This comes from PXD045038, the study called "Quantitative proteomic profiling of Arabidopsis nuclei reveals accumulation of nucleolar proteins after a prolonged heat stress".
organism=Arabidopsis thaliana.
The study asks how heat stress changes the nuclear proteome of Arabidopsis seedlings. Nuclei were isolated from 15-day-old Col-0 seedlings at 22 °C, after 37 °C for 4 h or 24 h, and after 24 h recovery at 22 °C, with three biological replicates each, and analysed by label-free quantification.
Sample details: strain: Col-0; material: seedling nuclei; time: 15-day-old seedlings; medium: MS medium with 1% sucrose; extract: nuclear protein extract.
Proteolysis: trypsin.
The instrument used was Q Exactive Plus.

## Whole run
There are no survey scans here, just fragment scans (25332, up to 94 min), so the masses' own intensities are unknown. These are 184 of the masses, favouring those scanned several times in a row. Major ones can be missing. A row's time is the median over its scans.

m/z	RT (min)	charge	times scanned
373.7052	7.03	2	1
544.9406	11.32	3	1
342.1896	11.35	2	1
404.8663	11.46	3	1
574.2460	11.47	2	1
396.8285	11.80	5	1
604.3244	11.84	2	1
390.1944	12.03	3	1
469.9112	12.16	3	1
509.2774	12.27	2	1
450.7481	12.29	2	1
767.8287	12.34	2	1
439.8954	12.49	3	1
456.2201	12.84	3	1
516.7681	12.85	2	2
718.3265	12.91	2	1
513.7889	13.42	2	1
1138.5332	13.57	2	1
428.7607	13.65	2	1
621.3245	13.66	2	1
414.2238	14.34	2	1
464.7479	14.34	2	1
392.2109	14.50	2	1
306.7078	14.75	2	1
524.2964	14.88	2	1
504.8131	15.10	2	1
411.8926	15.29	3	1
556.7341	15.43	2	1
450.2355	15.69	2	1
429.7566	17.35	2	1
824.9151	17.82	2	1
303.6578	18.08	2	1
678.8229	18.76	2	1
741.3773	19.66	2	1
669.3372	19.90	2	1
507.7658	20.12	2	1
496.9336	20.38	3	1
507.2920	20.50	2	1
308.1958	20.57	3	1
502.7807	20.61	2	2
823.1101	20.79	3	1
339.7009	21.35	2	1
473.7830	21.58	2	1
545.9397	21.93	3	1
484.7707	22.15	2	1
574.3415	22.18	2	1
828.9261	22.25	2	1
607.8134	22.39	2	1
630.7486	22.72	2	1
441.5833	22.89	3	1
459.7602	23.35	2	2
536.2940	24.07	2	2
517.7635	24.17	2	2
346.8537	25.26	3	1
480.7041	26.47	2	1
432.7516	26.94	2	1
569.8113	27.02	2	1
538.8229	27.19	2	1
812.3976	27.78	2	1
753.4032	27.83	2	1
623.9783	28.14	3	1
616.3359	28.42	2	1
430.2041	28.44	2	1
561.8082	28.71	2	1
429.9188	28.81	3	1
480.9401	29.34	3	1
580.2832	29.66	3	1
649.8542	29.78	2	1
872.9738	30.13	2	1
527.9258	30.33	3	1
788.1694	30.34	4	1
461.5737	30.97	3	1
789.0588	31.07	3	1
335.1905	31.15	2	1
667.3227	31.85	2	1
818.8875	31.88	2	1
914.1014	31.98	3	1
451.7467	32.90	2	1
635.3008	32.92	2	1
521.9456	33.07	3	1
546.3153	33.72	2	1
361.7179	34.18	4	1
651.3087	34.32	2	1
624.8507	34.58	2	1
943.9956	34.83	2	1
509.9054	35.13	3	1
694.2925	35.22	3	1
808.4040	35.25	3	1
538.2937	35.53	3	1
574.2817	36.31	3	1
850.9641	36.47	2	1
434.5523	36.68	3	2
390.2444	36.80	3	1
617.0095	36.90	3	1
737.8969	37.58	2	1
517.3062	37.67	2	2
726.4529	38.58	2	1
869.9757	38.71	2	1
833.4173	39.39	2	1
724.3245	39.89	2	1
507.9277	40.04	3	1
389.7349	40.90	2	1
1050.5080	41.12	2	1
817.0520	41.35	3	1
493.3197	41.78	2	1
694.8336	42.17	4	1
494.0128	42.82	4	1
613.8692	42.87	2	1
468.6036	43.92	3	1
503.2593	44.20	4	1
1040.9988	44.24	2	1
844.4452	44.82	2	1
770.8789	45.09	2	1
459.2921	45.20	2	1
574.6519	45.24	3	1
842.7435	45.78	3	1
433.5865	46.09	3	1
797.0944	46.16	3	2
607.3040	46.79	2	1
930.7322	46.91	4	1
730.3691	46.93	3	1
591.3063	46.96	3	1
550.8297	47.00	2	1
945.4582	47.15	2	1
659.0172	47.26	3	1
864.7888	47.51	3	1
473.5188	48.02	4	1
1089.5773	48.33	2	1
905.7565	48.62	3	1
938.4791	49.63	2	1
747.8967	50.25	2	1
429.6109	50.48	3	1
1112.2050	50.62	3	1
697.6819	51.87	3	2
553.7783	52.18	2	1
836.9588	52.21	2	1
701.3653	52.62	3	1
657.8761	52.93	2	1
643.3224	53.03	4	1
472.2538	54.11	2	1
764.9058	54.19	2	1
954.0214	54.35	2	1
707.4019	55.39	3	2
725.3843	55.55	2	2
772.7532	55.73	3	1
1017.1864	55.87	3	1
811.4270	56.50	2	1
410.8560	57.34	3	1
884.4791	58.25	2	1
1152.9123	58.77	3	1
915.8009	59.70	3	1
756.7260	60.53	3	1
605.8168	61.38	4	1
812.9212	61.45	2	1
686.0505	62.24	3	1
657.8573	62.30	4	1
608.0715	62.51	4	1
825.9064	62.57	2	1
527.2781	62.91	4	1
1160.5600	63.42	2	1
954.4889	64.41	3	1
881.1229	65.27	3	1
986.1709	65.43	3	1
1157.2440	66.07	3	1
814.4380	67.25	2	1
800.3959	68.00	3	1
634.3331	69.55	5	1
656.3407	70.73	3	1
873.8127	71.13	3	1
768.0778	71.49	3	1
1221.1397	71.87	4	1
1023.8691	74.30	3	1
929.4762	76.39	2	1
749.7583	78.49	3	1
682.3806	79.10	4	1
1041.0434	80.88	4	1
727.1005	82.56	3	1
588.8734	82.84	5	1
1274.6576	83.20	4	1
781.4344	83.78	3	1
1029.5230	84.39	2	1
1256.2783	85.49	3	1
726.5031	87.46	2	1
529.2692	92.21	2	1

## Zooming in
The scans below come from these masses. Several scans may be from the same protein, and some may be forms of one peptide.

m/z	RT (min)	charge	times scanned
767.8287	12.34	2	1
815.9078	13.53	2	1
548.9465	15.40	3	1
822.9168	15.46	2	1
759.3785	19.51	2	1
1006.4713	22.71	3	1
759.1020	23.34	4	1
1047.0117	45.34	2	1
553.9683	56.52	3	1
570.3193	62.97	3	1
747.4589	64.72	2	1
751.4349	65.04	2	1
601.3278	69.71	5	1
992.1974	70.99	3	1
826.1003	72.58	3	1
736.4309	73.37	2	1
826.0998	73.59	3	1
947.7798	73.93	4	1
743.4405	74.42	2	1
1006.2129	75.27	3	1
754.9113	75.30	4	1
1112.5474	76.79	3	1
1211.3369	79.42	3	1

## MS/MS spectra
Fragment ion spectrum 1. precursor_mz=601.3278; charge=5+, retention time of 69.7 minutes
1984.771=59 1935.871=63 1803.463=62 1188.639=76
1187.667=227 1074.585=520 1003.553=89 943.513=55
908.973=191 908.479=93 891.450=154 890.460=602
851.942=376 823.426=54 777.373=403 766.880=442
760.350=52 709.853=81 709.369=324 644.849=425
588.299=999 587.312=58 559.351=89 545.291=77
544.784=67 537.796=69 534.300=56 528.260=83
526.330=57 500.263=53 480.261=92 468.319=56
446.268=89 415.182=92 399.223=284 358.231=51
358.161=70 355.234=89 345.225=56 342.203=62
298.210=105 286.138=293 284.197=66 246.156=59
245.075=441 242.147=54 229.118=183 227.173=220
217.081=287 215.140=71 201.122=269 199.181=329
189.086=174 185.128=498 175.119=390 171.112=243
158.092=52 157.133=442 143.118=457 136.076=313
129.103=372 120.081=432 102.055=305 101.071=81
Assigned peaks: 588.299 (y10(2+)); 890.460 (b7); 1074.585 (b9); 185.128 (int IA); 143.118 (int LG-CO); 766.880 (y13(2+)); 157.133 (int IA-CO); 245.075 (int DE); 644.849 (y11(2+)); 777.373 (b6); 175.119 (y1); 851.942 (y15(2+)); 709.369 (y12(2+)); 136.076 (immonium Y); 102.055 (immonium E); 286.138 (int GLD); 217.081 (int SE); 399.223 (int LGLD); 201.122 (int LS); 171.112 (int LG); 1187.667 (b10); 908.973 (y16(2+) isotope); 229.118 (int DI); 189.086 (int SE-CO); 298.210 (int IIA); 908.479 (y16(2+)); 415.182 (int GLDE); 480.261 (y8(2+)); 1003.553 (b8); 446.268 (y4); 355.234 (int AILG); 559.351 (y5); 101.071 (immonium Q); 545.291 (y9(2+) isotope); 215.140 (int LT); 358.161 (int LDE); 537.796 (b9(2+)); 544.784 (y9(2+)); 284.197 (int ILG); 342.203 (int DII); 246.156 (y2); 345.225 (y3); 534.300 (b4); 943.513 (b25(3+)); 823.426 (y14(2+)); 760.350 (b6-NH3); 158.092 (y1-NH3); 358.231 (y6(2+))
Peptide matches:
* YKELQDIIAILGLDELSEEDRLTVAR 0.98

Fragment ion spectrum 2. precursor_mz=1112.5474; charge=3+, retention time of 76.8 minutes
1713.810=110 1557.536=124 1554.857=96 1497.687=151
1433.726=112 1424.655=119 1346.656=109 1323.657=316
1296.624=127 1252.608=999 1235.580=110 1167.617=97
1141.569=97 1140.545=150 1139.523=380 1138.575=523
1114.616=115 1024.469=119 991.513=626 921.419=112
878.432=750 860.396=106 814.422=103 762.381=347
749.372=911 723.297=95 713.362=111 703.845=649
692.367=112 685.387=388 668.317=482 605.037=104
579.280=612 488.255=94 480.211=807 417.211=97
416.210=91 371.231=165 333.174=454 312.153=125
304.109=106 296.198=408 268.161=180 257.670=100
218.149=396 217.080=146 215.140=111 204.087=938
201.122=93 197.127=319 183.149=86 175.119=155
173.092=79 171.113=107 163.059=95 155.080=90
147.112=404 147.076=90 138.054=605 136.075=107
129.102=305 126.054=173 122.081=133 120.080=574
Assigned peaks: 1252.608 (b12); 749.372 (y7); 480.211 (y4); 878.432 (y8); 991.513 (y9); 579.280 (y5); 120.080 (immonium F); 1138.575 (y10); 333.174 (y3); 296.198 (b3-H2O); 147.112 (y1); 218.149 (y2); 685.387 (y7-CH4SO); 1139.523 (b11); 197.127 (b2-H2O); 1323.657 (y12); 129.102 (y1-H2O); 371.231 (b4); 217.080 (int SE); 692.367 (y6); 1433.726 (y14-CH4SO); 215.140 (b2); 1235.580 (b12-NH3); 1713.810 (y16); 171.113 (int AV); 201.122 (y2-NH3); 416.210 (y4-CH4SO); 155.080 (int GP); 173.092 (int TA)
Peptide matches:
* LTVGPPEENSDITAVVSESSANFIEGLVM[Oxidation]DAK 0.99

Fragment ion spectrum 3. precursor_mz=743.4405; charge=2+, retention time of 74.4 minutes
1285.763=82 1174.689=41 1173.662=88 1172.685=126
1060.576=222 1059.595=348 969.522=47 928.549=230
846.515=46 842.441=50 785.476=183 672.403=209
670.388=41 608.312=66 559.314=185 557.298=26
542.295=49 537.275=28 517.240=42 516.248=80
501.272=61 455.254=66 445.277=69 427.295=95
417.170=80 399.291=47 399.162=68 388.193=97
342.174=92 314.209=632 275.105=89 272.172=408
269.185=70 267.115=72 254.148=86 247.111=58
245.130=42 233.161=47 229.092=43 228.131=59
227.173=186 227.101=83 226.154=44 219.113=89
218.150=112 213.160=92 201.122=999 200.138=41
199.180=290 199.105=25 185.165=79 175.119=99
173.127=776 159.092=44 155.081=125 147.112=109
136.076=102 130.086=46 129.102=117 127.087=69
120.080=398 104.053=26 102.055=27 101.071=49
Assigned peaks: 201.122 (b2); 173.127 (a2); 314.209 (b3); 1059.595 (y9); 199.180 (int LI-CO); 928.549 (y8); 672.403 (y6); 227.173 (int LI); 559.314 (y5); 785.476 (y7); 1172.685 (y10); 129.102 (y1-H2O); 218.150 (y2); 147.112 (y1); 388.193 (int IME[Methyl]); 427.295 (b4); 213.160 (int VL); 275.105 (int ME[Methyl]); 1285.763 (y11); 185.165 (int VL-CO); 445.277 (y4); 501.272 (int LIME[Methyl]); 247.111 (int ME[Methyl]-CO); 542.295 (y5-NH3); 130.086 (y1-NH3); 229.092 (int NN); 245.130 (int IM); 200.138 (y2-H2O); 104.053 (immonium M)
Peptide matches:
* TVLIME[Methyl]LINNIAK 0.90

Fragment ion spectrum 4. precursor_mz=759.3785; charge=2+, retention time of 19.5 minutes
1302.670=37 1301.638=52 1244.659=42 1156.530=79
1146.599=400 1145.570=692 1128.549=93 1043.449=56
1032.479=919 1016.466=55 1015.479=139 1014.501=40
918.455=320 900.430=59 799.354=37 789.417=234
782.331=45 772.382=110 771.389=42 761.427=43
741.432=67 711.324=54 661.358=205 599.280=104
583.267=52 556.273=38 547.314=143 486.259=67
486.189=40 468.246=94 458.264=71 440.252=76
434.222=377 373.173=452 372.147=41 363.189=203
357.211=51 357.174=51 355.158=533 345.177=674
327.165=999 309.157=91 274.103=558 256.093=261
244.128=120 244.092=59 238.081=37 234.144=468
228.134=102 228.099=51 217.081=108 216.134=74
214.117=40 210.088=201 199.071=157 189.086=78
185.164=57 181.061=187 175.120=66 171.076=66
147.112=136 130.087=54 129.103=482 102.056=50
Assigned peaks: 1032.479 (y9); 1145.570 (y10); 345.177 (y3-H2O); 274.103 (b3); 355.158 (b4-H2O); 129.103 (y1-H2O); 234.144 (y2); 373.173 (b4); 434.222 (y4); 918.455 (y8); 256.093 (b3-H2O); 789.417 (y7); 661.358 (y6); 363.189 (y3); 199.071 (b2-H2O); 547.314 (y5); 1015.479 (y9-NH3); 147.112 (y1); 244.128 (int SGV); 772.382 (y7-NH3); 217.081 (b2); 228.134 (int IN); 468.246 (b5-H2O); 1128.549 (y10-NH3); 189.086 (a2); 216.134 (y2-H2O); 458.264 (a5); 486.259 (b5); 244.092 (int NE); 900.430 (y8-H2O); 130.087 (y1-NH3); 711.324 (b7-H2O); 583.267 (b6-NH3); 102.056 (a1); 1244.659 (y11); 771.389 (y7-H2O); 1014.501 (y9-H2O)
Peptide matches:
* ESGVINEQNLAESK 0.50
* ESGVINEQNIAESK 0.50
These differ only by I and L, which have the same mass.

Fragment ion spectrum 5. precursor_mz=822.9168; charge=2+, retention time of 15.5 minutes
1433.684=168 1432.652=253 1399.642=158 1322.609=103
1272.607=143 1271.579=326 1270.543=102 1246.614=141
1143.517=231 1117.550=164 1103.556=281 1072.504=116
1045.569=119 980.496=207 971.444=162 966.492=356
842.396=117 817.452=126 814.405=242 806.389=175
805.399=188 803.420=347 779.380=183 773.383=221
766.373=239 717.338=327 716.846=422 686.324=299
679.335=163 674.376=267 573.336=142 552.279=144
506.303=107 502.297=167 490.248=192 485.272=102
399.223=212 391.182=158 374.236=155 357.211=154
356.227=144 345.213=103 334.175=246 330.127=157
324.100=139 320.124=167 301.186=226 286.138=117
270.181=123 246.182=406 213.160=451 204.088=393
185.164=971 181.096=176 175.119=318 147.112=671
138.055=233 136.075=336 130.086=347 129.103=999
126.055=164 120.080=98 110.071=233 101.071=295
Assigned peaks: 129.103 (y1-H2O); 185.164 (a2); 147.112 (y1); 213.160 (b2); 716.846 (y12(2+)); 246.182 (y2); 966.492 (y8); 803.420 (y7); 130.086 (y1-NH3); 136.075 (immonium Y); 1271.579 (b11); 101.071 (immonium Q); 1103.556 (y9); 674.376 (y6); 1432.652 (y12); 814.405 (p-NH3(2+)); 766.373 (y13(2+)); 110.071 (immonium H); 1143.517 (b10); 399.223 (b4); 502.297 (y4); 679.335 (b6); 971.444 (b8); 1399.642 (b12); 330.127 (int GEE[Methyl]); 374.236 (y3); 357.211 (y3-NH3); 356.227 (y3-H2O); 552.279 (y9(2+)); 573.336 (y5); 1246.614 (y10); 270.181 (b3); 286.138 (int VGE); 842.396 (b7); 1072.504 (b9); 485.272 (y4-NH3)
Peptide matches:
* IVGEE[Methyl]HYETAQQVK 0.90

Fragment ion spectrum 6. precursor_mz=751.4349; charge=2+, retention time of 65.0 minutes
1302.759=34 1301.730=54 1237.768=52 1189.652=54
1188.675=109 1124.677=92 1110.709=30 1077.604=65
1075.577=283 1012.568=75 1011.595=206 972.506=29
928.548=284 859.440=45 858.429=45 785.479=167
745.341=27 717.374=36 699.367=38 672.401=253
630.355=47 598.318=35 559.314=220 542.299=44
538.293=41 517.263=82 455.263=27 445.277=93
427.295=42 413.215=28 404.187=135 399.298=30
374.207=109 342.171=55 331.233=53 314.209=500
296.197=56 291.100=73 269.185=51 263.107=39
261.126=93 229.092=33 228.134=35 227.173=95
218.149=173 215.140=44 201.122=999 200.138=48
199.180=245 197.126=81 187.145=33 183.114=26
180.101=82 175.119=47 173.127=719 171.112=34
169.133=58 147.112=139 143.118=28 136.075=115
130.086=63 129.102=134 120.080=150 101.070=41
Against scan 3, this peptide measures about 15.99 Da heavier. The peaks in common include that scan's b4, y1, y2, y4, y5, y6, y7 and y8. Moved by the same mass: that scan's y9 to 1075.577, y10 to 1188.675, y11 to 1301.730.
Assigned peaks: 201.122 (b2); 173.127 (a2); 314.209 (b3); 928.548 (y8); 1075.577 (y9); 672.401 (y6); 199.180 (int LI-CO); 559.314 (y5); 218.149 (y2); 785.479 (y7); 147.112 (y1); 404.187 (int IM[Oxidation]E[Methyl]); 129.102 (y1-H2O); 1188.675 (y10); 374.207 (int LIM[Oxidation]); 227.173 (int LI); 445.277 (y4); 261.126 (int IM[Oxidation]); 291.100 (int M[Oxidation]E[Methyl]); 130.086 (y1-NH3); 296.197 (b3-H2O); 1301.730 (y11); 331.233 (y3); 200.138 (y2-H2O); 542.299 (y5-NH3); 427.295 (b4); 538.293 (y9(2+)); 263.107 (int M[Oxidation]E[Methyl]-CO); 699.367 (b6-H2O); 717.374 (b6); 228.134 (int IN); 229.092 (int NN); 399.298 (a4); 413.215 (int NNIA); 183.114 (b2-H2O)
Peptide matches:
* TVLIM[Oxidation]E[Methyl]LINNIAK 0.90

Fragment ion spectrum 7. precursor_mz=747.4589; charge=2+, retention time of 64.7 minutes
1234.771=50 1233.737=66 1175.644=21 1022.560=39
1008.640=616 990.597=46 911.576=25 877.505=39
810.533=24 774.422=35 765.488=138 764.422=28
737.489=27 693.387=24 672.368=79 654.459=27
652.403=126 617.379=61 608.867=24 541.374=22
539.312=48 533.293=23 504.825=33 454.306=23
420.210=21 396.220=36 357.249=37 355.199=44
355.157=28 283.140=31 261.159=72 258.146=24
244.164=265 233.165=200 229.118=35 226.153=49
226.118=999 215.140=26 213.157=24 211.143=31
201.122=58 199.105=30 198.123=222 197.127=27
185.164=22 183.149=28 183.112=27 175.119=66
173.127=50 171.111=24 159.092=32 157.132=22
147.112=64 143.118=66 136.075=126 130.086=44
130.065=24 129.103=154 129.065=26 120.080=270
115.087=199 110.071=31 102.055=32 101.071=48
Assigned peaks: 1008.640 (y10); 120.080 (immonium F); 244.164 (y2); 233.165 (a2); 129.103 (y1-H2O); 261.159 (b2); 1233.737 (y12); 147.112 (y1); 617.379 (y12(2+)); 226.153 (y2-H2O); 101.071 (immonium Q); 355.199 (int PTGV); 130.086 (y1-NH3); 357.249 (y3); 504.825 (y10(2+)); 654.459 (y6); 911.576 (y9); 258.146 (int TGV); 608.867 (y12-NH3(2+)); 810.533 (y8); 541.374 (y5)
Peptide matches:
* IFPQPTGVLALLPK 0.99

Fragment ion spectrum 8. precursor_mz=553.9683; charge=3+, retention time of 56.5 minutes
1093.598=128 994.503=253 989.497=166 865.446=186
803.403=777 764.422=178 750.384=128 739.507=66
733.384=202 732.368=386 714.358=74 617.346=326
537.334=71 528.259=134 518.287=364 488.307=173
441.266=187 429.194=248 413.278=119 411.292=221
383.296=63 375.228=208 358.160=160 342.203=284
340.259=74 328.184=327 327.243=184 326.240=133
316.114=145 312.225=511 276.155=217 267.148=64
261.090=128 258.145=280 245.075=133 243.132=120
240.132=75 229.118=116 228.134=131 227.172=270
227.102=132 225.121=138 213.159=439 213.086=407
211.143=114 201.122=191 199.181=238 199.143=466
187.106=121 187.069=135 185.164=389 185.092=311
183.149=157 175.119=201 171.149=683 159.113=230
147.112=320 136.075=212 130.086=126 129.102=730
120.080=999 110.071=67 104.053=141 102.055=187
Assigned peaks: 803.403 (y7); 129.102 (y1-H2O); 171.149 (a2); 312.225 (b3); 199.143 (b2); 732.368 (y6); 617.346 (y5); 147.112 (y1); 258.145 (y2-H2O); 429.194 (int ADEL); 411.292 (b4); 276.155 (y2); 375.228 (y3); 102.055 (immonium E); 488.307 (y4); 989.497 (y9); 358.160 (int DEL); 316.114 (int ADE); 104.053 (immonium M); 130.086 (y1-NH3); 714.358 (y6-H2O); 383.296 (a4)
Peptide matches:
* VVLVMESVADELVEK 0.99

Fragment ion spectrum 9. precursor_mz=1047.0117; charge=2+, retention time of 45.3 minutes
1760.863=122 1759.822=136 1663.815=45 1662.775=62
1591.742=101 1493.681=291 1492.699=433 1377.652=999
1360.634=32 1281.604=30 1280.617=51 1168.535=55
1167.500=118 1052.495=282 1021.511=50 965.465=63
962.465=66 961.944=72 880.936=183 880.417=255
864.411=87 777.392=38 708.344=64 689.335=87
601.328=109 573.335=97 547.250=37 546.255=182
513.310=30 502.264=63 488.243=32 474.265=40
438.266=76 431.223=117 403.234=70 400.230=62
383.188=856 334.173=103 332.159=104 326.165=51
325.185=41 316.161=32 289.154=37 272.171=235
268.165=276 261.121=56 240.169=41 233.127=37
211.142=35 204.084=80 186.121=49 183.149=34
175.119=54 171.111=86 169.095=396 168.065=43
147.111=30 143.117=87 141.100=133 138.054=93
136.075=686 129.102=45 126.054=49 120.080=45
Assigned peaks: 1377.652 (y12); 383.188 (int PAVD); 136.075 (immonium Y); 1492.699 (y13); 169.095 (int PA); 1052.495 (y9); 268.165 (int PAV); 880.417 (y16(2+)); 272.171 (y2); 1759.822 (y16); 141.100 (int PA-CO); 1167.500 (y10); 431.223 (b4); 601.328 (b6); 332.159 (int YPA); 334.173 (b3); 1591.742 (y14); 573.335 (a6); 143.117 (a2); 689.335 (y12(2+)); 864.411 (y7); 171.111 (b2); 961.944 (y17(2+)); 403.234 (a4); 502.264 (b5); 965.465 (y8); 400.230 (y3); 1662.775 (y15); 261.121 (int YP); 175.119 (y1); 326.165 (int DPL); 1280.617 (y11); 474.265 (a5); 777.392 (y6); 233.127 (int YP-CO); 211.142 (int PL); 183.149 (int PL-CO); 1360.634 (y12-NH3); 316.161 (b3-H2O); 513.310 (y4)
Peptide matches:
* GIYPAVDPLDSTSTM[Dioxidation]LQPR 0.90

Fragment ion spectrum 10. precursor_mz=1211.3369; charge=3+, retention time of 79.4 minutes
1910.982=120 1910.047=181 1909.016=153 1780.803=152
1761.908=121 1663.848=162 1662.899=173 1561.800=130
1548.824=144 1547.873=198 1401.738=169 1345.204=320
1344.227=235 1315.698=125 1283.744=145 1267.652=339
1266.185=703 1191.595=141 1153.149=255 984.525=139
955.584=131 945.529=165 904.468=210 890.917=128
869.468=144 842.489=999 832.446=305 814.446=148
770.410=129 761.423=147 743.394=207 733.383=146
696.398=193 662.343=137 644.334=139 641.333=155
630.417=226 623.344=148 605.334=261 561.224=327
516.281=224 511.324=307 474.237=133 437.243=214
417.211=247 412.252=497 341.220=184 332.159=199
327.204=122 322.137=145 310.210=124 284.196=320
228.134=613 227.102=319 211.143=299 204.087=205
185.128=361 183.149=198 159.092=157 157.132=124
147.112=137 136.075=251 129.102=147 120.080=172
Assigned peaks: 842.489 (y7); 1266.185 (y23(2+)); 228.134 (int VQ); 412.252 (b4); 185.128 (b2); 284.196 (b3); 227.102 (int PE); 511.324 (b5); 832.446 (b8); 211.143 (int PL); 1153.149 (y21(2+)); 136.075 (immonium Y); 1344.227 (y25(2+)); 630.417 (y5); 743.394 (b7-H2O); 183.149 (int PL-CO); 1547.873 (y14); 341.220 (int LVQ); 1662.899 (y15); 120.080 (immonium F); 945.529 (b9); 1909.016 (y17); 814.446 (b8-H2O); 129.102 (y1-H2O); 761.423 (b7); 322.137 (int SYA); 1283.744 (y12); 147.112 (y1); 955.584 (y8); 1315.698 (y24(2+)); 157.132 (a2); 327.204 (int VQV)
Peptide matches:
* ALVQVSYAIGVPEPLSVFVDTYGTGLIPDKEILK 0.99

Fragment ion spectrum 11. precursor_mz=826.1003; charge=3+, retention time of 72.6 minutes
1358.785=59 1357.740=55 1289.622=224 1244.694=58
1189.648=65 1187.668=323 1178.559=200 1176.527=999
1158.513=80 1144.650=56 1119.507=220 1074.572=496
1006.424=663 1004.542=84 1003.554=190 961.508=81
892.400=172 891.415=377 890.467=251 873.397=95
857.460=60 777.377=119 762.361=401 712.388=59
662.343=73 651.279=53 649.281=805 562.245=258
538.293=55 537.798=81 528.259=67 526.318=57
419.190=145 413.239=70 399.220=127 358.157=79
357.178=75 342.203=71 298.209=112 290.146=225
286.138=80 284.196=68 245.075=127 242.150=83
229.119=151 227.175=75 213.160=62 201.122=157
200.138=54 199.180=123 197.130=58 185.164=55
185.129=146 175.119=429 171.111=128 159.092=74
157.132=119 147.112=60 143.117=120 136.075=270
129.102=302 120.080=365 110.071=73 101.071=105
Against scan 1, this peptide measures about 526.32 Da lighter. Shared peaks include scan 1's b6, b7, b8, b9, b9(2+), b10 and y1.
Assigned peaks: 1176.527 (y10); 649.281 (y5); 1006.424 (y8); 1074.572 (b9); 175.119 (y1); 762.361 (y6); 891.415 (y7); 1187.668 (b10); 136.075 (immonium Y); 562.245 (y4); 890.467 (b7); 290.146 (y2); 1289.622 (y11); 1119.507 (y9); 1003.554 (b8); 201.122 (int LS); 229.119 (int DI); 185.129 (int IA); 419.190 (y3); 171.111 (int LG); 245.075 (int DE); 199.180 (int II-CO); 143.117 (int LG-CO); 157.132 (int IA-CO); 777.377 (b6); 101.071 (immonium Q); 873.397 (y7-H2O); 242.150 (int LQ); 537.798 (b9(2+)); 286.138 (int GLD); 1158.513 (y10-H2O); 357.178 (int LQD); 227.175 (int II); 662.343 (b5); 342.203 (int DII); 413.239 (int DIIA); 284.196 (int ILG)
Peptide matches:
* YKELQDIIAILGLDELSE[Methyl]EDR 0.85

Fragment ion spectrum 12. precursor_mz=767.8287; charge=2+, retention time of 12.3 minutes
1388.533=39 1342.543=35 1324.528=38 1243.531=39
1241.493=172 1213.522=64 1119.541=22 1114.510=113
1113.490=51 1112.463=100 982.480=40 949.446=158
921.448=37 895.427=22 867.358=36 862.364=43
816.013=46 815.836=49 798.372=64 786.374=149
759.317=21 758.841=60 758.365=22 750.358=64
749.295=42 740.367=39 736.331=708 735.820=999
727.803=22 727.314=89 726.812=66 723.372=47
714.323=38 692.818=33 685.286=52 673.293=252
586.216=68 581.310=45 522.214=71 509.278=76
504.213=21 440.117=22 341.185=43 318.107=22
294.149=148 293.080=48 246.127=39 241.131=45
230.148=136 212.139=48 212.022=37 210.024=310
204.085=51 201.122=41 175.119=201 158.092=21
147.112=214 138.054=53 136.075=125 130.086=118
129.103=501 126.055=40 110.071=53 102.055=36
Assigned peaks: 129.103 (y1-H2O); 673.293 (b6); 147.112 (y1); 1241.493 (b10); 949.446 (b8); 786.374 (b7); 294.149 (y2); 230.148 (y2-CH4SO); 136.075 (immonium Y); 130.086 (y1-NH3); 1112.463 (b9); 586.216 (y4); 798.372 (y6-CH4SO); 685.286 (y5-CH4SO); 241.131 (b2-NH3); 862.364 (y6); 749.295 (y5); 1388.533 (b11); 102.055 (immonium E); 440.117 (int M[Dioxidation]EM[Oxidation]); 759.317 (p-NH3(2+))
Peptide matches:
* TREGNDLYM[Dioxidation]EM[Oxidation]K 0.90

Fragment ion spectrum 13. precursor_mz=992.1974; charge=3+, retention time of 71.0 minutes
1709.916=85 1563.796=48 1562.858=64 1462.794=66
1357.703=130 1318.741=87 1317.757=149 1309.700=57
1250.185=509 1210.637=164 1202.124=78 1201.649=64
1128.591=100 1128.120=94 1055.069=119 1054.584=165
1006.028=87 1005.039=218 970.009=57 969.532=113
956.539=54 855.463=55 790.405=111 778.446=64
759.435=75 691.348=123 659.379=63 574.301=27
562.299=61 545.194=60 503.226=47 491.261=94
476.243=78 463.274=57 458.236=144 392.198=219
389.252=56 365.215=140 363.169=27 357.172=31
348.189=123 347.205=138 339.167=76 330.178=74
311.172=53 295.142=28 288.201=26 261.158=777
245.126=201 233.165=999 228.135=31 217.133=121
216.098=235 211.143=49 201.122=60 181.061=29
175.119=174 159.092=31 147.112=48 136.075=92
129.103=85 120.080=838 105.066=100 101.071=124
Assigned peaks: 233.165 (a2); 120.080 (immonium F); 261.158 (b2); 1250.185 (y23(2+)); 216.098 (int SQ); 392.198 (int PFF); 1005.039 (y19(2+)); 245.126 (int PF); 175.119 (y1); 1054.584 (y20(2+)); 1317.757 (y12); 458.236 (b4-H2O); 1357.703 (y25(2+)); 101.071 (immonium Q); 348.189 (b3); 691.348 (int PFFVAE); 217.133 (int PF-CO); 969.532 (y18(2+)); 1128.591 (b21-NH3(2+)); 491.261 (int PFFV); 1128.120 (y21(2+)); 136.075 (immonium Y); 1709.916 (y16); 476.243 (b4); 759.435 (y7); 330.178 (b3-H2O); 1201.649 (y22(2+)); 1562.858 (y15); 659.379 (y12(2+)); 562.299 (int PFFVA); 201.122 (int LS); 389.252 (y3); 855.463 (y16(2+)); 295.142 (int FF); 288.201 (y2)
Peptide matches:
* FLSQPFFVAEVFTGSPGK[Methyl]YVGLAETIR 0.75
* FLSQPFFVAEVFTGSPGKYVGLAE[Methyl]TIR 0.10
Same sequence; the site is what is uncertain.

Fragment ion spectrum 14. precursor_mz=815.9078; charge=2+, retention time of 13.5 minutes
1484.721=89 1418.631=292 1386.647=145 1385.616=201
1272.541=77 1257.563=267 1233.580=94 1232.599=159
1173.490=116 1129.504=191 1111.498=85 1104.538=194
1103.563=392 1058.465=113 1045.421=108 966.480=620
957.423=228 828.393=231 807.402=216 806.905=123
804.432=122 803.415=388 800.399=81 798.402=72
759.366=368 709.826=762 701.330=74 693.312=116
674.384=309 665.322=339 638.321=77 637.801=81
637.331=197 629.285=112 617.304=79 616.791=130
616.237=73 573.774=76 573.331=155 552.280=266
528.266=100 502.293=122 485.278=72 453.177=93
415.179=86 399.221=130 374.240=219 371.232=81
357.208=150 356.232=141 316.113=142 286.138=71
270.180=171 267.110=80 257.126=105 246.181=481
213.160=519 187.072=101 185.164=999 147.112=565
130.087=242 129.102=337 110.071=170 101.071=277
Against scan 5, the neutral mass is about 14.02 Da lighter. Recurring here: scan 5's y3, y4, y5, y6, y7, y8, y9 and y9(2+). Moved by the same mass: that scan's b6 to 665.322, b7 to 828.393, b8 to 957.423, b9 to 1058.465, b10 to 1129.504.
Assigned peaks: 185.164 (a2); 709.826 (y12(2+)); 966.480 (y8); 147.112 (y1); 213.160 (b2); 246.181 (y2); 1103.563 (y9); 803.415 (y7); 759.366 (y13(2+)); 665.322 (b6); 129.102 (y1-H2O); 674.384 (y6); 1418.631 (y12); 101.071 (immonium Q); 1257.563 (b11); 552.280 (y9(2+)); 130.087 (y1-NH3); 828.393 (b7); 957.423 (b8); 374.240 (y3); 807.402 (p-NH3(2+)); 1385.616 (b12); 1129.504 (b10); 270.180 (b3); 110.071 (immonium H); 1232.599 (y10); 573.331 (y5); 357.208 (y3-NH3); 316.113 (int GEE); 616.791 (y10(2+)); 399.221 (b4); 806.905 (p-H2O(2+)); 502.293 (y4); 693.312 (b12(2+)); 1058.465 (b9); 629.285 (b11(2+)); 187.072 (int GE); 528.266 (b5); 1484.721 (b13); 415.179 (int VGEE); 1111.498 (b10-H2O); 701.330 (y12-NH3(2+)); 485.278 (y4-NH3); 286.138 (int VGE)
Peptide matches:
* IVGEEHYETAQQVK 0.99

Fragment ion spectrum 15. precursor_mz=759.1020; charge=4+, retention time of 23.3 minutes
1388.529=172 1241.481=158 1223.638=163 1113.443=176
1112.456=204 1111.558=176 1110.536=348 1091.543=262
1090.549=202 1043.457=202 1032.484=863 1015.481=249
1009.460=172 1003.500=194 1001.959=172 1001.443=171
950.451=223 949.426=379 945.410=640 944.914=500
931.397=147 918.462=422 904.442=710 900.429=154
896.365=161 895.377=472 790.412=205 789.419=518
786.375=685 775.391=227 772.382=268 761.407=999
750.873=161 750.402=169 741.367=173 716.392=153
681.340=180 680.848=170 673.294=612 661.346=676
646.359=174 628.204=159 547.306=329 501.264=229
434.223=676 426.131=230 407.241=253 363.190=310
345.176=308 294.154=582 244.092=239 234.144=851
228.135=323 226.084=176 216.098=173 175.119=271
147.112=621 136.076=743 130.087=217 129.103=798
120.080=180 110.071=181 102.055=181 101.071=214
Assigned peaks: 1032.484 (y9); 234.144 (y2); 129.103 (y1-H2O); 136.076 (immonium Y); 786.375 (b7); 661.346 (y6); 434.223 (y4); 945.410 (b16(2+) isotope); 147.112 (y1); 673.294 (b6); 789.419 (y7); 944.914 (b16(2+)); 895.377 (b15(2+)); 918.462 (y8); 949.426 (b8); 547.306 (y5); 228.135 (int IN); 363.190 (y3); 345.176 (y3-H2O); 772.382 (y7-NH3); 1015.481 (y9-NH3); 244.092 (int NE); 130.087 (y1-NH3); 101.071 (immonium Q); 1112.456 (b9); 102.055 (immonium E); 226.084 (int NE-H2O); 216.098 (int NE-CO); 1388.529 (b11); 1001.443 (b17(2+)); 750.873 (y14-NH3(2+)); 900.429 (y8-H2O)
Peptide matches:
* TREGNDLYM[Dioxidation]EM[Oxidation]KESGVINEQNLAESK 0.45
* TREGNDLYM[Dioxidation]EM[Oxidation]KESGVINEQNIAESK 0.45
These differ only by I and L, which have the same mass.

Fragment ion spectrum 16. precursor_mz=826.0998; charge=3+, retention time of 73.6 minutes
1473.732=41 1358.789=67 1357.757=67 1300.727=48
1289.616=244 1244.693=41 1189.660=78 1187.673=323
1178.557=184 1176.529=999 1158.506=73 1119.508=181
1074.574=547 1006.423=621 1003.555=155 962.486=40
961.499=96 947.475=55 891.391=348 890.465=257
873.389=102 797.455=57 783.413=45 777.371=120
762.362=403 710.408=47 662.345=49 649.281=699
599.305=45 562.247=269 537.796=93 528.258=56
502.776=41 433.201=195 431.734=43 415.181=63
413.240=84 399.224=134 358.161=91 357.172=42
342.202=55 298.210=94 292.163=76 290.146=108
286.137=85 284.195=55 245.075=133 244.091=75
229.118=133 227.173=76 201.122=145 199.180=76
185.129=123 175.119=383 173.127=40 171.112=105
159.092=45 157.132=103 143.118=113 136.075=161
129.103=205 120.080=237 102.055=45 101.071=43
The same precursor as scan 11. A modification may sit on another residue here, which would move the fragments between the two sites. Shared peaks include that scan's y2, y4, y5, y6, y8, y9, y10 and y11.
Assigned peaks: 1176.529 (y10); 649.281 (y5); 1006.423 (y8); 1074.574 (b9); 762.362 (y6); 175.119 (y1); 891.391 (y7); 1187.673 (b10); 562.247 (y4); 890.465 (b7); 1289.616 (y11); 433.201 (y3); 1119.508 (y9); 136.075 (immonium Y); 1003.555 (b8); 201.122 (int LS); 399.224 (int LGLD); 229.118 (int DI); 245.075 (int DE); 185.129 (int IA); 777.371 (b6); 143.118 (int LG-CO); 290.146 (y2); 171.112 (int LG); 157.132 (int IA-CO); 873.389 (y7-H2O); 298.210 (int IIA); 537.796 (b9(2+)); 358.161 (int LDE); 286.137 (int GLD); 413.240 (int DIIA); 292.163 (b2); 199.180 (int II-CO); 227.173 (int II); 244.091 (int QD); 1158.506 (y10-H2O); 1357.757 (b12); 415.181 (int GLDE); 342.202 (int DII); 284.195 (int ILG); 662.345 (b5); 1300.727 (b11); 102.055 (immonium E); 101.071 (immonium Q); 357.172 (int LQD); 1473.732 (y13); 173.127 (int LS-CO)
Peptide matches:
* YKELQDIIAILGLDELSEE[Methyl]DR 0.85

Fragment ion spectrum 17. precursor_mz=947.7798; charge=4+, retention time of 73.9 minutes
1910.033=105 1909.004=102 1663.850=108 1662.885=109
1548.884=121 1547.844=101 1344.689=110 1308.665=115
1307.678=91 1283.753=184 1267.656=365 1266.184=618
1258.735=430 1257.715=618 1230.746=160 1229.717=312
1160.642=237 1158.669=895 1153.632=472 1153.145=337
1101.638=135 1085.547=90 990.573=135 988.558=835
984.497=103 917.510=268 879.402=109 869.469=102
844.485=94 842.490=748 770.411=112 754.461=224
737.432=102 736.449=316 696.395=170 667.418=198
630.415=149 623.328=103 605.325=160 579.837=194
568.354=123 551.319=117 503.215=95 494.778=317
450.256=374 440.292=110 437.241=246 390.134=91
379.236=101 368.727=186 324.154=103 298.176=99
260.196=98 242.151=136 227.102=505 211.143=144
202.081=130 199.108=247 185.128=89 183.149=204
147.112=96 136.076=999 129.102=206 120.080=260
Against scan 10, this peptide measures about 156.10 Da heavier. Recurring here: that scan's y5, y7, y12, y14, y15, y17, y21(2+) and y23(2+). Moved by the same mass: that scan's b3 to 440.292 (b4 here), b4 to 568.354 (b5 here), b5 to 667.418 (b6 here), b7 to 917.510 (b8 here), b8 to 988.558 (b9 here).
Assigned peaks: 136.076 (immonium Y); 1158.669 (b11); 988.558 (b9); 842.490 (y7); 1266.184 (y23(2+)); 1257.715 (b12); 227.102 (int PE); 450.256 (b8-H2O(2+)); 1153.145 (y21(2+)); 494.778 (b9(2+)); 736.449 (b7-H2O); 917.510 (b8); 120.080 (immonium F); 199.108 (int PE-CO); 437.241 (int PEPL); 754.461 (b7); 129.102 (y1-H2O); 183.149 (int PL-CO); 667.418 (b6); 579.837 (b11(2+)); 368.727 (b7-H2O(2+)); 1283.753 (y12); 630.415 (y5); 211.143 (int PL); 242.151 (int AIG); 1101.638 (b10); 568.354 (b5); 551.319 (b10(2+)); 440.292 (b4); 1662.885 (y15); 324.154 (int PEP); 1909.004 (y17); 737.432 (b7-NH3); 1547.844 (y14); 298.176 (int PLS); 260.196 (y2); 147.112 (y1); 185.128 (int AL)
Peptide matches:
* RALVQVSYAIGVPEPLSVFVDTYGTGLIPDKEILK 0.99

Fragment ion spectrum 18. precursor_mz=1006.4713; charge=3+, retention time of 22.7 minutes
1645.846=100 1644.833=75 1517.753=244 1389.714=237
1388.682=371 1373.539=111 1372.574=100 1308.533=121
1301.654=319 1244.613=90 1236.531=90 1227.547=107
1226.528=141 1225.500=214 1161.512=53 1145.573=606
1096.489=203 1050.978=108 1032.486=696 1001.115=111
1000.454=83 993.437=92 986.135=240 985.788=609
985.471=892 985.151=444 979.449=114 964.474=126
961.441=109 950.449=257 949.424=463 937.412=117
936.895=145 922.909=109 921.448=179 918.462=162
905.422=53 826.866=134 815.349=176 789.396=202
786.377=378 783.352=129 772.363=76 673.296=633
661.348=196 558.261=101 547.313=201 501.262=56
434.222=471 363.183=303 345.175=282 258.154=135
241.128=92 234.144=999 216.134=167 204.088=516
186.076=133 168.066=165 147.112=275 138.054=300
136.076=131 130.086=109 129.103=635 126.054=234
Assigned peaks: 234.144 (y2); 1032.486 (y9); 129.103 (y1-H2O); 673.296 (b6); 1145.573 (y10); 434.222 (y4); 949.424 (b8); 786.377 (b7); 1388.682 (y13); 1301.654 (y12); 363.183 (y3); 345.175 (y3-H2O); 147.112 (y1); 1517.753 (y14); 1225.500 (b10); 1096.489 (b9); 789.396 (y7); 547.313 (y5); 661.348 (y6); 815.349 (b13(2+)); 216.134 (y2-H2O); 918.462 (y8); 936.895 (b16(2+)); 258.154 (b2); 136.076 (immonium Y); 130.086 (y1-NH3); 961.441 (y17(2+)); 1227.547 (b21-NH3(2+)); 558.261 (b5); 1645.846 (y15); 1372.574 (b11); 241.128 (b2-NH3); 993.437 (b17(2+)); 1000.454 (p-H2O(3+)); 1161.512 (b10-CH4SO)
Peptide matches:
* TREGNDLYM[Oxidation]EM[Oxidation]KESGVINEQNLAESK 0.50
* TREGNDLYM[Oxidation]EM[Oxidation]KESGVINEQNIAESK 0.50
These differ only by I and L, which have the same mass.

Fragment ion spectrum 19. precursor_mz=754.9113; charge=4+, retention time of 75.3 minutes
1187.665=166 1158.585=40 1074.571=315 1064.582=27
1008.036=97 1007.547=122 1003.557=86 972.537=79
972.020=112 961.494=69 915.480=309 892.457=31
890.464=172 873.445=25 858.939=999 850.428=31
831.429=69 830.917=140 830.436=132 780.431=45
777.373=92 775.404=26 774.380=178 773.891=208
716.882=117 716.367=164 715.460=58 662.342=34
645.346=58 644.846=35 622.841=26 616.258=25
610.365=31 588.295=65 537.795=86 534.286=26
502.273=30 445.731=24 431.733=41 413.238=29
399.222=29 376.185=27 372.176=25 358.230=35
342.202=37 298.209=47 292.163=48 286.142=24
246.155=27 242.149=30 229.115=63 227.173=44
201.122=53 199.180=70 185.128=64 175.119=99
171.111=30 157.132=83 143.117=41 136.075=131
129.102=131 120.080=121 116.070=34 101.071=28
Relative to scan 1, this peptide measures about 14.01 Da heavier. Recurring here: scan 1's b9, b9(2+), b10, y1, y2, y6(2+), y10(2+) and y11(2+). Shifted by that mass, divided by the ion's charge: scan 1's y12(2+) to 716.367, y13(2+) to 773.891, y14(2+) to 830.436, y15(2+) to 858.939, y16(2+) to 915.480.
Assigned peaks: 858.939 (y15(2+)); 1074.571 (b9); 915.480 (y16(2+)); 773.891 (y13(2+)); 890.464 (b7); 1187.665 (b10); 716.367 (y12(2+)); 830.436 (y14(2+)); 136.075 (immonium Y); 1007.547 (y18(2+)); 972.020 (y17(2+)); 175.119 (y1); 777.373 (b6); 537.795 (b9(2+)); 1003.557 (b8); 157.132 (int IA-CO); 199.180 (int II-CO); 588.295 (y10(2+)); 185.128 (int IA); 715.460 (y6); 201.122 (int LS); 292.163 (b2); 298.209 (int IIA); 227.173 (int II); 143.117 (int LG-CO); 1158.585 (y10-NH3); 342.202 (int DII); 644.846 (y11(2+)); 358.230 (y6(2+)); 662.342 (b5); 850.428 (y15-NH3(2+)); 242.149 (int LQ); 502.273 (b8(2+)); 171.111 (int LG); 413.238 (int DIIA); 399.222 (int LGLD); 101.071 (immonium Q); 246.155 (y2); 534.286 (b4); 873.445 (b7-NH3); 372.176 (int LDE[Methyl]); 445.731 (b7(2+))
Peptide matches:
* YKELQDIIAILGLDE[Methyl]LSEEDRLTVAR 0.85

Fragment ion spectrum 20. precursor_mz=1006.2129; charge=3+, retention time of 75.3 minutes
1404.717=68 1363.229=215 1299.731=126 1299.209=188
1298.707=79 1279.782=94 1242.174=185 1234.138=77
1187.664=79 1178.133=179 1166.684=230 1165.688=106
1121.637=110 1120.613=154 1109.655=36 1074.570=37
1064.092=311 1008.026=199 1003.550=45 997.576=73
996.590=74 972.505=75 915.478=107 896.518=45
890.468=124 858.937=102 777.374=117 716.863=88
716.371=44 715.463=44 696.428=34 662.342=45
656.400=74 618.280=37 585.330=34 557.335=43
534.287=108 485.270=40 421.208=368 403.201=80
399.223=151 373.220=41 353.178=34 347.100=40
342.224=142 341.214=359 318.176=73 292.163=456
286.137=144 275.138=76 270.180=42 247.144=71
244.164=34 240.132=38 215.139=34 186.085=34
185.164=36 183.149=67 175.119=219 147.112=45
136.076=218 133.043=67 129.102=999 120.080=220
Assigned peaks: 292.163 (b2); 421.208 (b3); 1064.092 (y19(2+)); 175.119 (y1); 136.076 (immonium Y); 1363.229 (y24(2+)); 1299.209 (y23(2+) isotope); 1242.174 (y22(2+)); 1178.133 (y21(2+)); 1120.613 (y20(2+)); 399.223 (int LGLD); 286.137 (int GLD); 890.468 (b7); 777.374 (b6); 534.287 (b4); 915.478 (y16(2+)); 858.937 (y15(2+)); 403.201 (b3-H2O); 1298.707 (y23(2+)); 1187.664 (b10); 275.138 (b2-NH3); 662.342 (b5); 1003.550 (b8); 716.371 (y12(2+)); 715.463 (y6); 1074.570 (b9); 585.330 (b10-H2O(2+)); 215.139 (int LT)
Peptide matches:
* YKELQDIIAILGLDE[Methyl]LSEEDRLTVAR 0.25
* YKELQDIIAILGLDELSE[Methyl]EDRLTVAR 0.25
* YKELQDIIAILGLDELSEE[Methyl]DRLTVAR 0.25
Same sequence; the site is what is uncertain.

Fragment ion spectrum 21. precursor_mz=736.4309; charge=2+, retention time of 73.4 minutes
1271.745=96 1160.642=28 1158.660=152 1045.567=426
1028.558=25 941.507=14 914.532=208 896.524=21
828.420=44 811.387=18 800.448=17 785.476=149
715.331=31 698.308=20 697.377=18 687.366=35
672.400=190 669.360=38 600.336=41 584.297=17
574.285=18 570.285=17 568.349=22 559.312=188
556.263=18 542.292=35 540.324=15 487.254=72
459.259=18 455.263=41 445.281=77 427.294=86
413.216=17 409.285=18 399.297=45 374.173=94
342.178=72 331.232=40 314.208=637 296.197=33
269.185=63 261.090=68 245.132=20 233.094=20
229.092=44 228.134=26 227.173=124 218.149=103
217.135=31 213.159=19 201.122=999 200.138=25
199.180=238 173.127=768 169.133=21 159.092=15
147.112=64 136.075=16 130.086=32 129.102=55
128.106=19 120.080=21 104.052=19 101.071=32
Relative to scan 3, the neutral mass is about 14.02 Da lighter. The peaks in common include that scan's b3, b4, y1, y2, y4, y5, y6 and y7. Shifted by that mass: that scan's y8 to 914.532, y9 to 1045.567, y10 to 1158.660, y11 to 1271.745.
Assigned peaks: 201.122 (b2); 173.127 (a2); 314.208 (b3); 1045.567 (y9); 199.180 (int LI-CO); 914.532 (y8); 672.400 (y6); 559.312 (y5); 1158.660 (y10); 785.476 (y7); 227.173 (int LI); 218.149 (y2); 1271.745 (y11); 374.173 (int IME); 427.294 (b4); 445.281 (y4); 342.178 (int INN); 487.254 (int LIME); 261.090 (int ME); 147.112 (y1); 129.102 (y1-H2O); 399.297 (a4); 229.092 (int NN); 455.263 (int LINN); 331.232 (y3); 669.360 (b6-H2O); 687.366 (b6); 542.292 (y5-NH3); 296.197 (b3-H2O); 130.086 (y1-NH3); 217.135 (int IM-CO); 228.134 (int IN); 200.138 (y2-H2O); 1028.558 (y9-NH3); 896.524 (y8-H2O); 233.094 (int ME-CO); 245.132 (int IM); 213.159 (int VL); 104.052 (immonium M); 409.285 (b4-H2O); 800.448 (b7); 413.216 (int NNIA); 540.324 (b5-H2O)
Peptide matches:
* TVLIMELINNIAK 0.99

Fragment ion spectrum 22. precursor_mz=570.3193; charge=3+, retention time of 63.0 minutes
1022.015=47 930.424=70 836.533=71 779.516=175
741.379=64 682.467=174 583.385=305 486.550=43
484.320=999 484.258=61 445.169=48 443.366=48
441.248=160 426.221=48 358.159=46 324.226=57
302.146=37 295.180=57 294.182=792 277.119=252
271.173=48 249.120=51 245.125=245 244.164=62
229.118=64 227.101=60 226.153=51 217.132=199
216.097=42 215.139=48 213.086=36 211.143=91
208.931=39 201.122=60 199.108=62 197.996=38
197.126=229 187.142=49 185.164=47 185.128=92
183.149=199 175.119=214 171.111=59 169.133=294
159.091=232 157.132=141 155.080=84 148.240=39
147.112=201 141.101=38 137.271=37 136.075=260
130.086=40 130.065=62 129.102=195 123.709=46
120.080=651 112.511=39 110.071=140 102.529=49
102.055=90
Assigned peaks: 484.320 (y4); 120.080 (immonium F); 583.385 (y5); 159.091 (immonium W); 175.119 (y1); 779.516 (y7); 682.467 (y6); 157.132 (a2); 185.128 (b2); 102.055 (immonium E); 836.533 (y8); 930.424 (b8); 271.173 (y2-NH3); 445.169 (int WEE)
Peptide matches:
* IAWEEPFGPVVPVLR 0.99

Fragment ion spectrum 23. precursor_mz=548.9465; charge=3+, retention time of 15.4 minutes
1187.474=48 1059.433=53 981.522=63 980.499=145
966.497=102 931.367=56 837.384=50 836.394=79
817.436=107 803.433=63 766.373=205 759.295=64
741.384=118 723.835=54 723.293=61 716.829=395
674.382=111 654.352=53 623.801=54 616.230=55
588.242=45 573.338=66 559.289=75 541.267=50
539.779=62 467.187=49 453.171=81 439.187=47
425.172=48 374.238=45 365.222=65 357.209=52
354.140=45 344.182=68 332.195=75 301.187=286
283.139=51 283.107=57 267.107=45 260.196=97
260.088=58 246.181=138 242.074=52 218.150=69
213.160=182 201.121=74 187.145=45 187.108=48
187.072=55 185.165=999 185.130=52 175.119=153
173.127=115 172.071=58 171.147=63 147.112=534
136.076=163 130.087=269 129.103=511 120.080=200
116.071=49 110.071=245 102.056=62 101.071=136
Same neutral mass as scan 5, at another charge and at about the same time. A modification may sit on another residue here, which would move the fragments between the two sites. Recurring here: that scan's b2, y1, y2, y3, y5, y6, y12(2+) and y13(2+).
Assigned peaks: 185.165 (a2); 147.112 (y1); 129.103 (y1-H2O); 716.829 (y12(2+)); 130.087 (y1-NH3); 110.071 (immonium H); 766.373 (y13(2+)); 213.160 (b2); 136.076 (immonium Y); 980.499 (y8); 246.181 (y2); 101.071 (immonium Q); 674.382 (y6); 817.436 (y7); 453.171 (int GEEH); 559.289 (y9(2+)); 573.338 (y5); 102.056 (immonium E); 187.072 (int GE); 623.801 (y10(2+)); 357.209 (y3-NH3); 267.107 (int EH); 374.238 (y3)
Peptide matches:
* IVGEEHYE[Methyl]TAQQVK 0.85

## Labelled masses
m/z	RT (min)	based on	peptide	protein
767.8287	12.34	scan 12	TREGNDLYM[Dioxidation]EM[Oxidation]K	atpB
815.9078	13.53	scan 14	IVGEEHYETAQQVK	atpB
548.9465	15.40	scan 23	IVGEEHYE[Methyl]TAQQVK	atpB
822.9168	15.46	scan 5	IVGEE[Methyl]HYETAQQVK	atpB
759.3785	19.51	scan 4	ESGVINEQNLAESK (I or L uncertain)	atpB
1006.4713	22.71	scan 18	TREGNDLYM[Oxidation]EM[Oxidation]KESGVINEQNLAESK (I or L uncertain)	atpB
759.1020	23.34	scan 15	TREGNDLYM[Dioxidation]EM[Oxidation]KESGVINEQNLAESK (I or L uncertain)	atpB
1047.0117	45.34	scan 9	GIYPAVDPLDSTSTM[Dioxidation]LQPR	atpB
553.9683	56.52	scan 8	VVLVMESVADELVEK	ALDH11A3
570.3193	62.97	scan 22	IAWEEPFGPVVPVLR	ALDH11A3
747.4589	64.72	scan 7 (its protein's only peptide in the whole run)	IFPQPTGVLALLPK	PLP1 (or a close relative) (rests on one peptide)
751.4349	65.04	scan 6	TVLIM[Oxidation]E[Methyl]LINNIAK	atpB
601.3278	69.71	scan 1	YKELQDIIAILGLDELSEEDRLTVAR	atpB
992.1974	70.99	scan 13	FLSQPFFVAEVFTGSPGK[Methyl]YVGLAETIR (site uncertain)	atpB
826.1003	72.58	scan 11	YKELQDIIAILGLDELSE[Methyl]EDR	atpB
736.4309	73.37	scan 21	TVLIMELINNIAK	atpB
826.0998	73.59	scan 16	YKELQDIIAILGLDELSEE[Methyl]DR	atpB
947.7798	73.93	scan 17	RALVQVSYAIGVPEPLSVFVDTYGTGLIPDKEILK	SAM2
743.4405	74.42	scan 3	TVLIME[Methyl]LINNIAK	atpB
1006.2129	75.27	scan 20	YKELQDIIAILGLDE[Methyl]LSEEDRLTVAR (site uncertain)	atpB
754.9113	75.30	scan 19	YKELQDIIAILGLDE[Methyl]LSEEDRLTVAR	atpB
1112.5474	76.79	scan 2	LTVGPPEENSDITAVVSESSANFIEGLVM[Oxidation]DAK	ALDH11A3
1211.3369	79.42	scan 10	ALVQVSYAIGVPEPLSVFVDTYGTGLIPDKEILK	SAM2

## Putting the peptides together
- Scans 1, 3, 4, 5, 6, 9, 11, 12, 13, 14, 15, 16, 18, 19, 20, 21 and 23: 9 peptides of ATP synthase subunit beta, chloroplastic (atpB, P19366). These scans cover residues 179-191, 206-231, 360-392, 398-423 and 430-456 of its 498 residues.
- Scans 2, 8 and 22: 3 peptides of NADP-dependent glyceraldehyde-3-phosphate dehydrogenase (ALDH11A3, Q1WIQ6). These scans cover residues 303-317, 325-356 and 387-401 of its 496 residues.
- Scans 10 and 17: 2 peptides of S-adenosylmethionine synthase 2 (SAM2, P17562). These scans cover residues 301-335 of its 393 residues.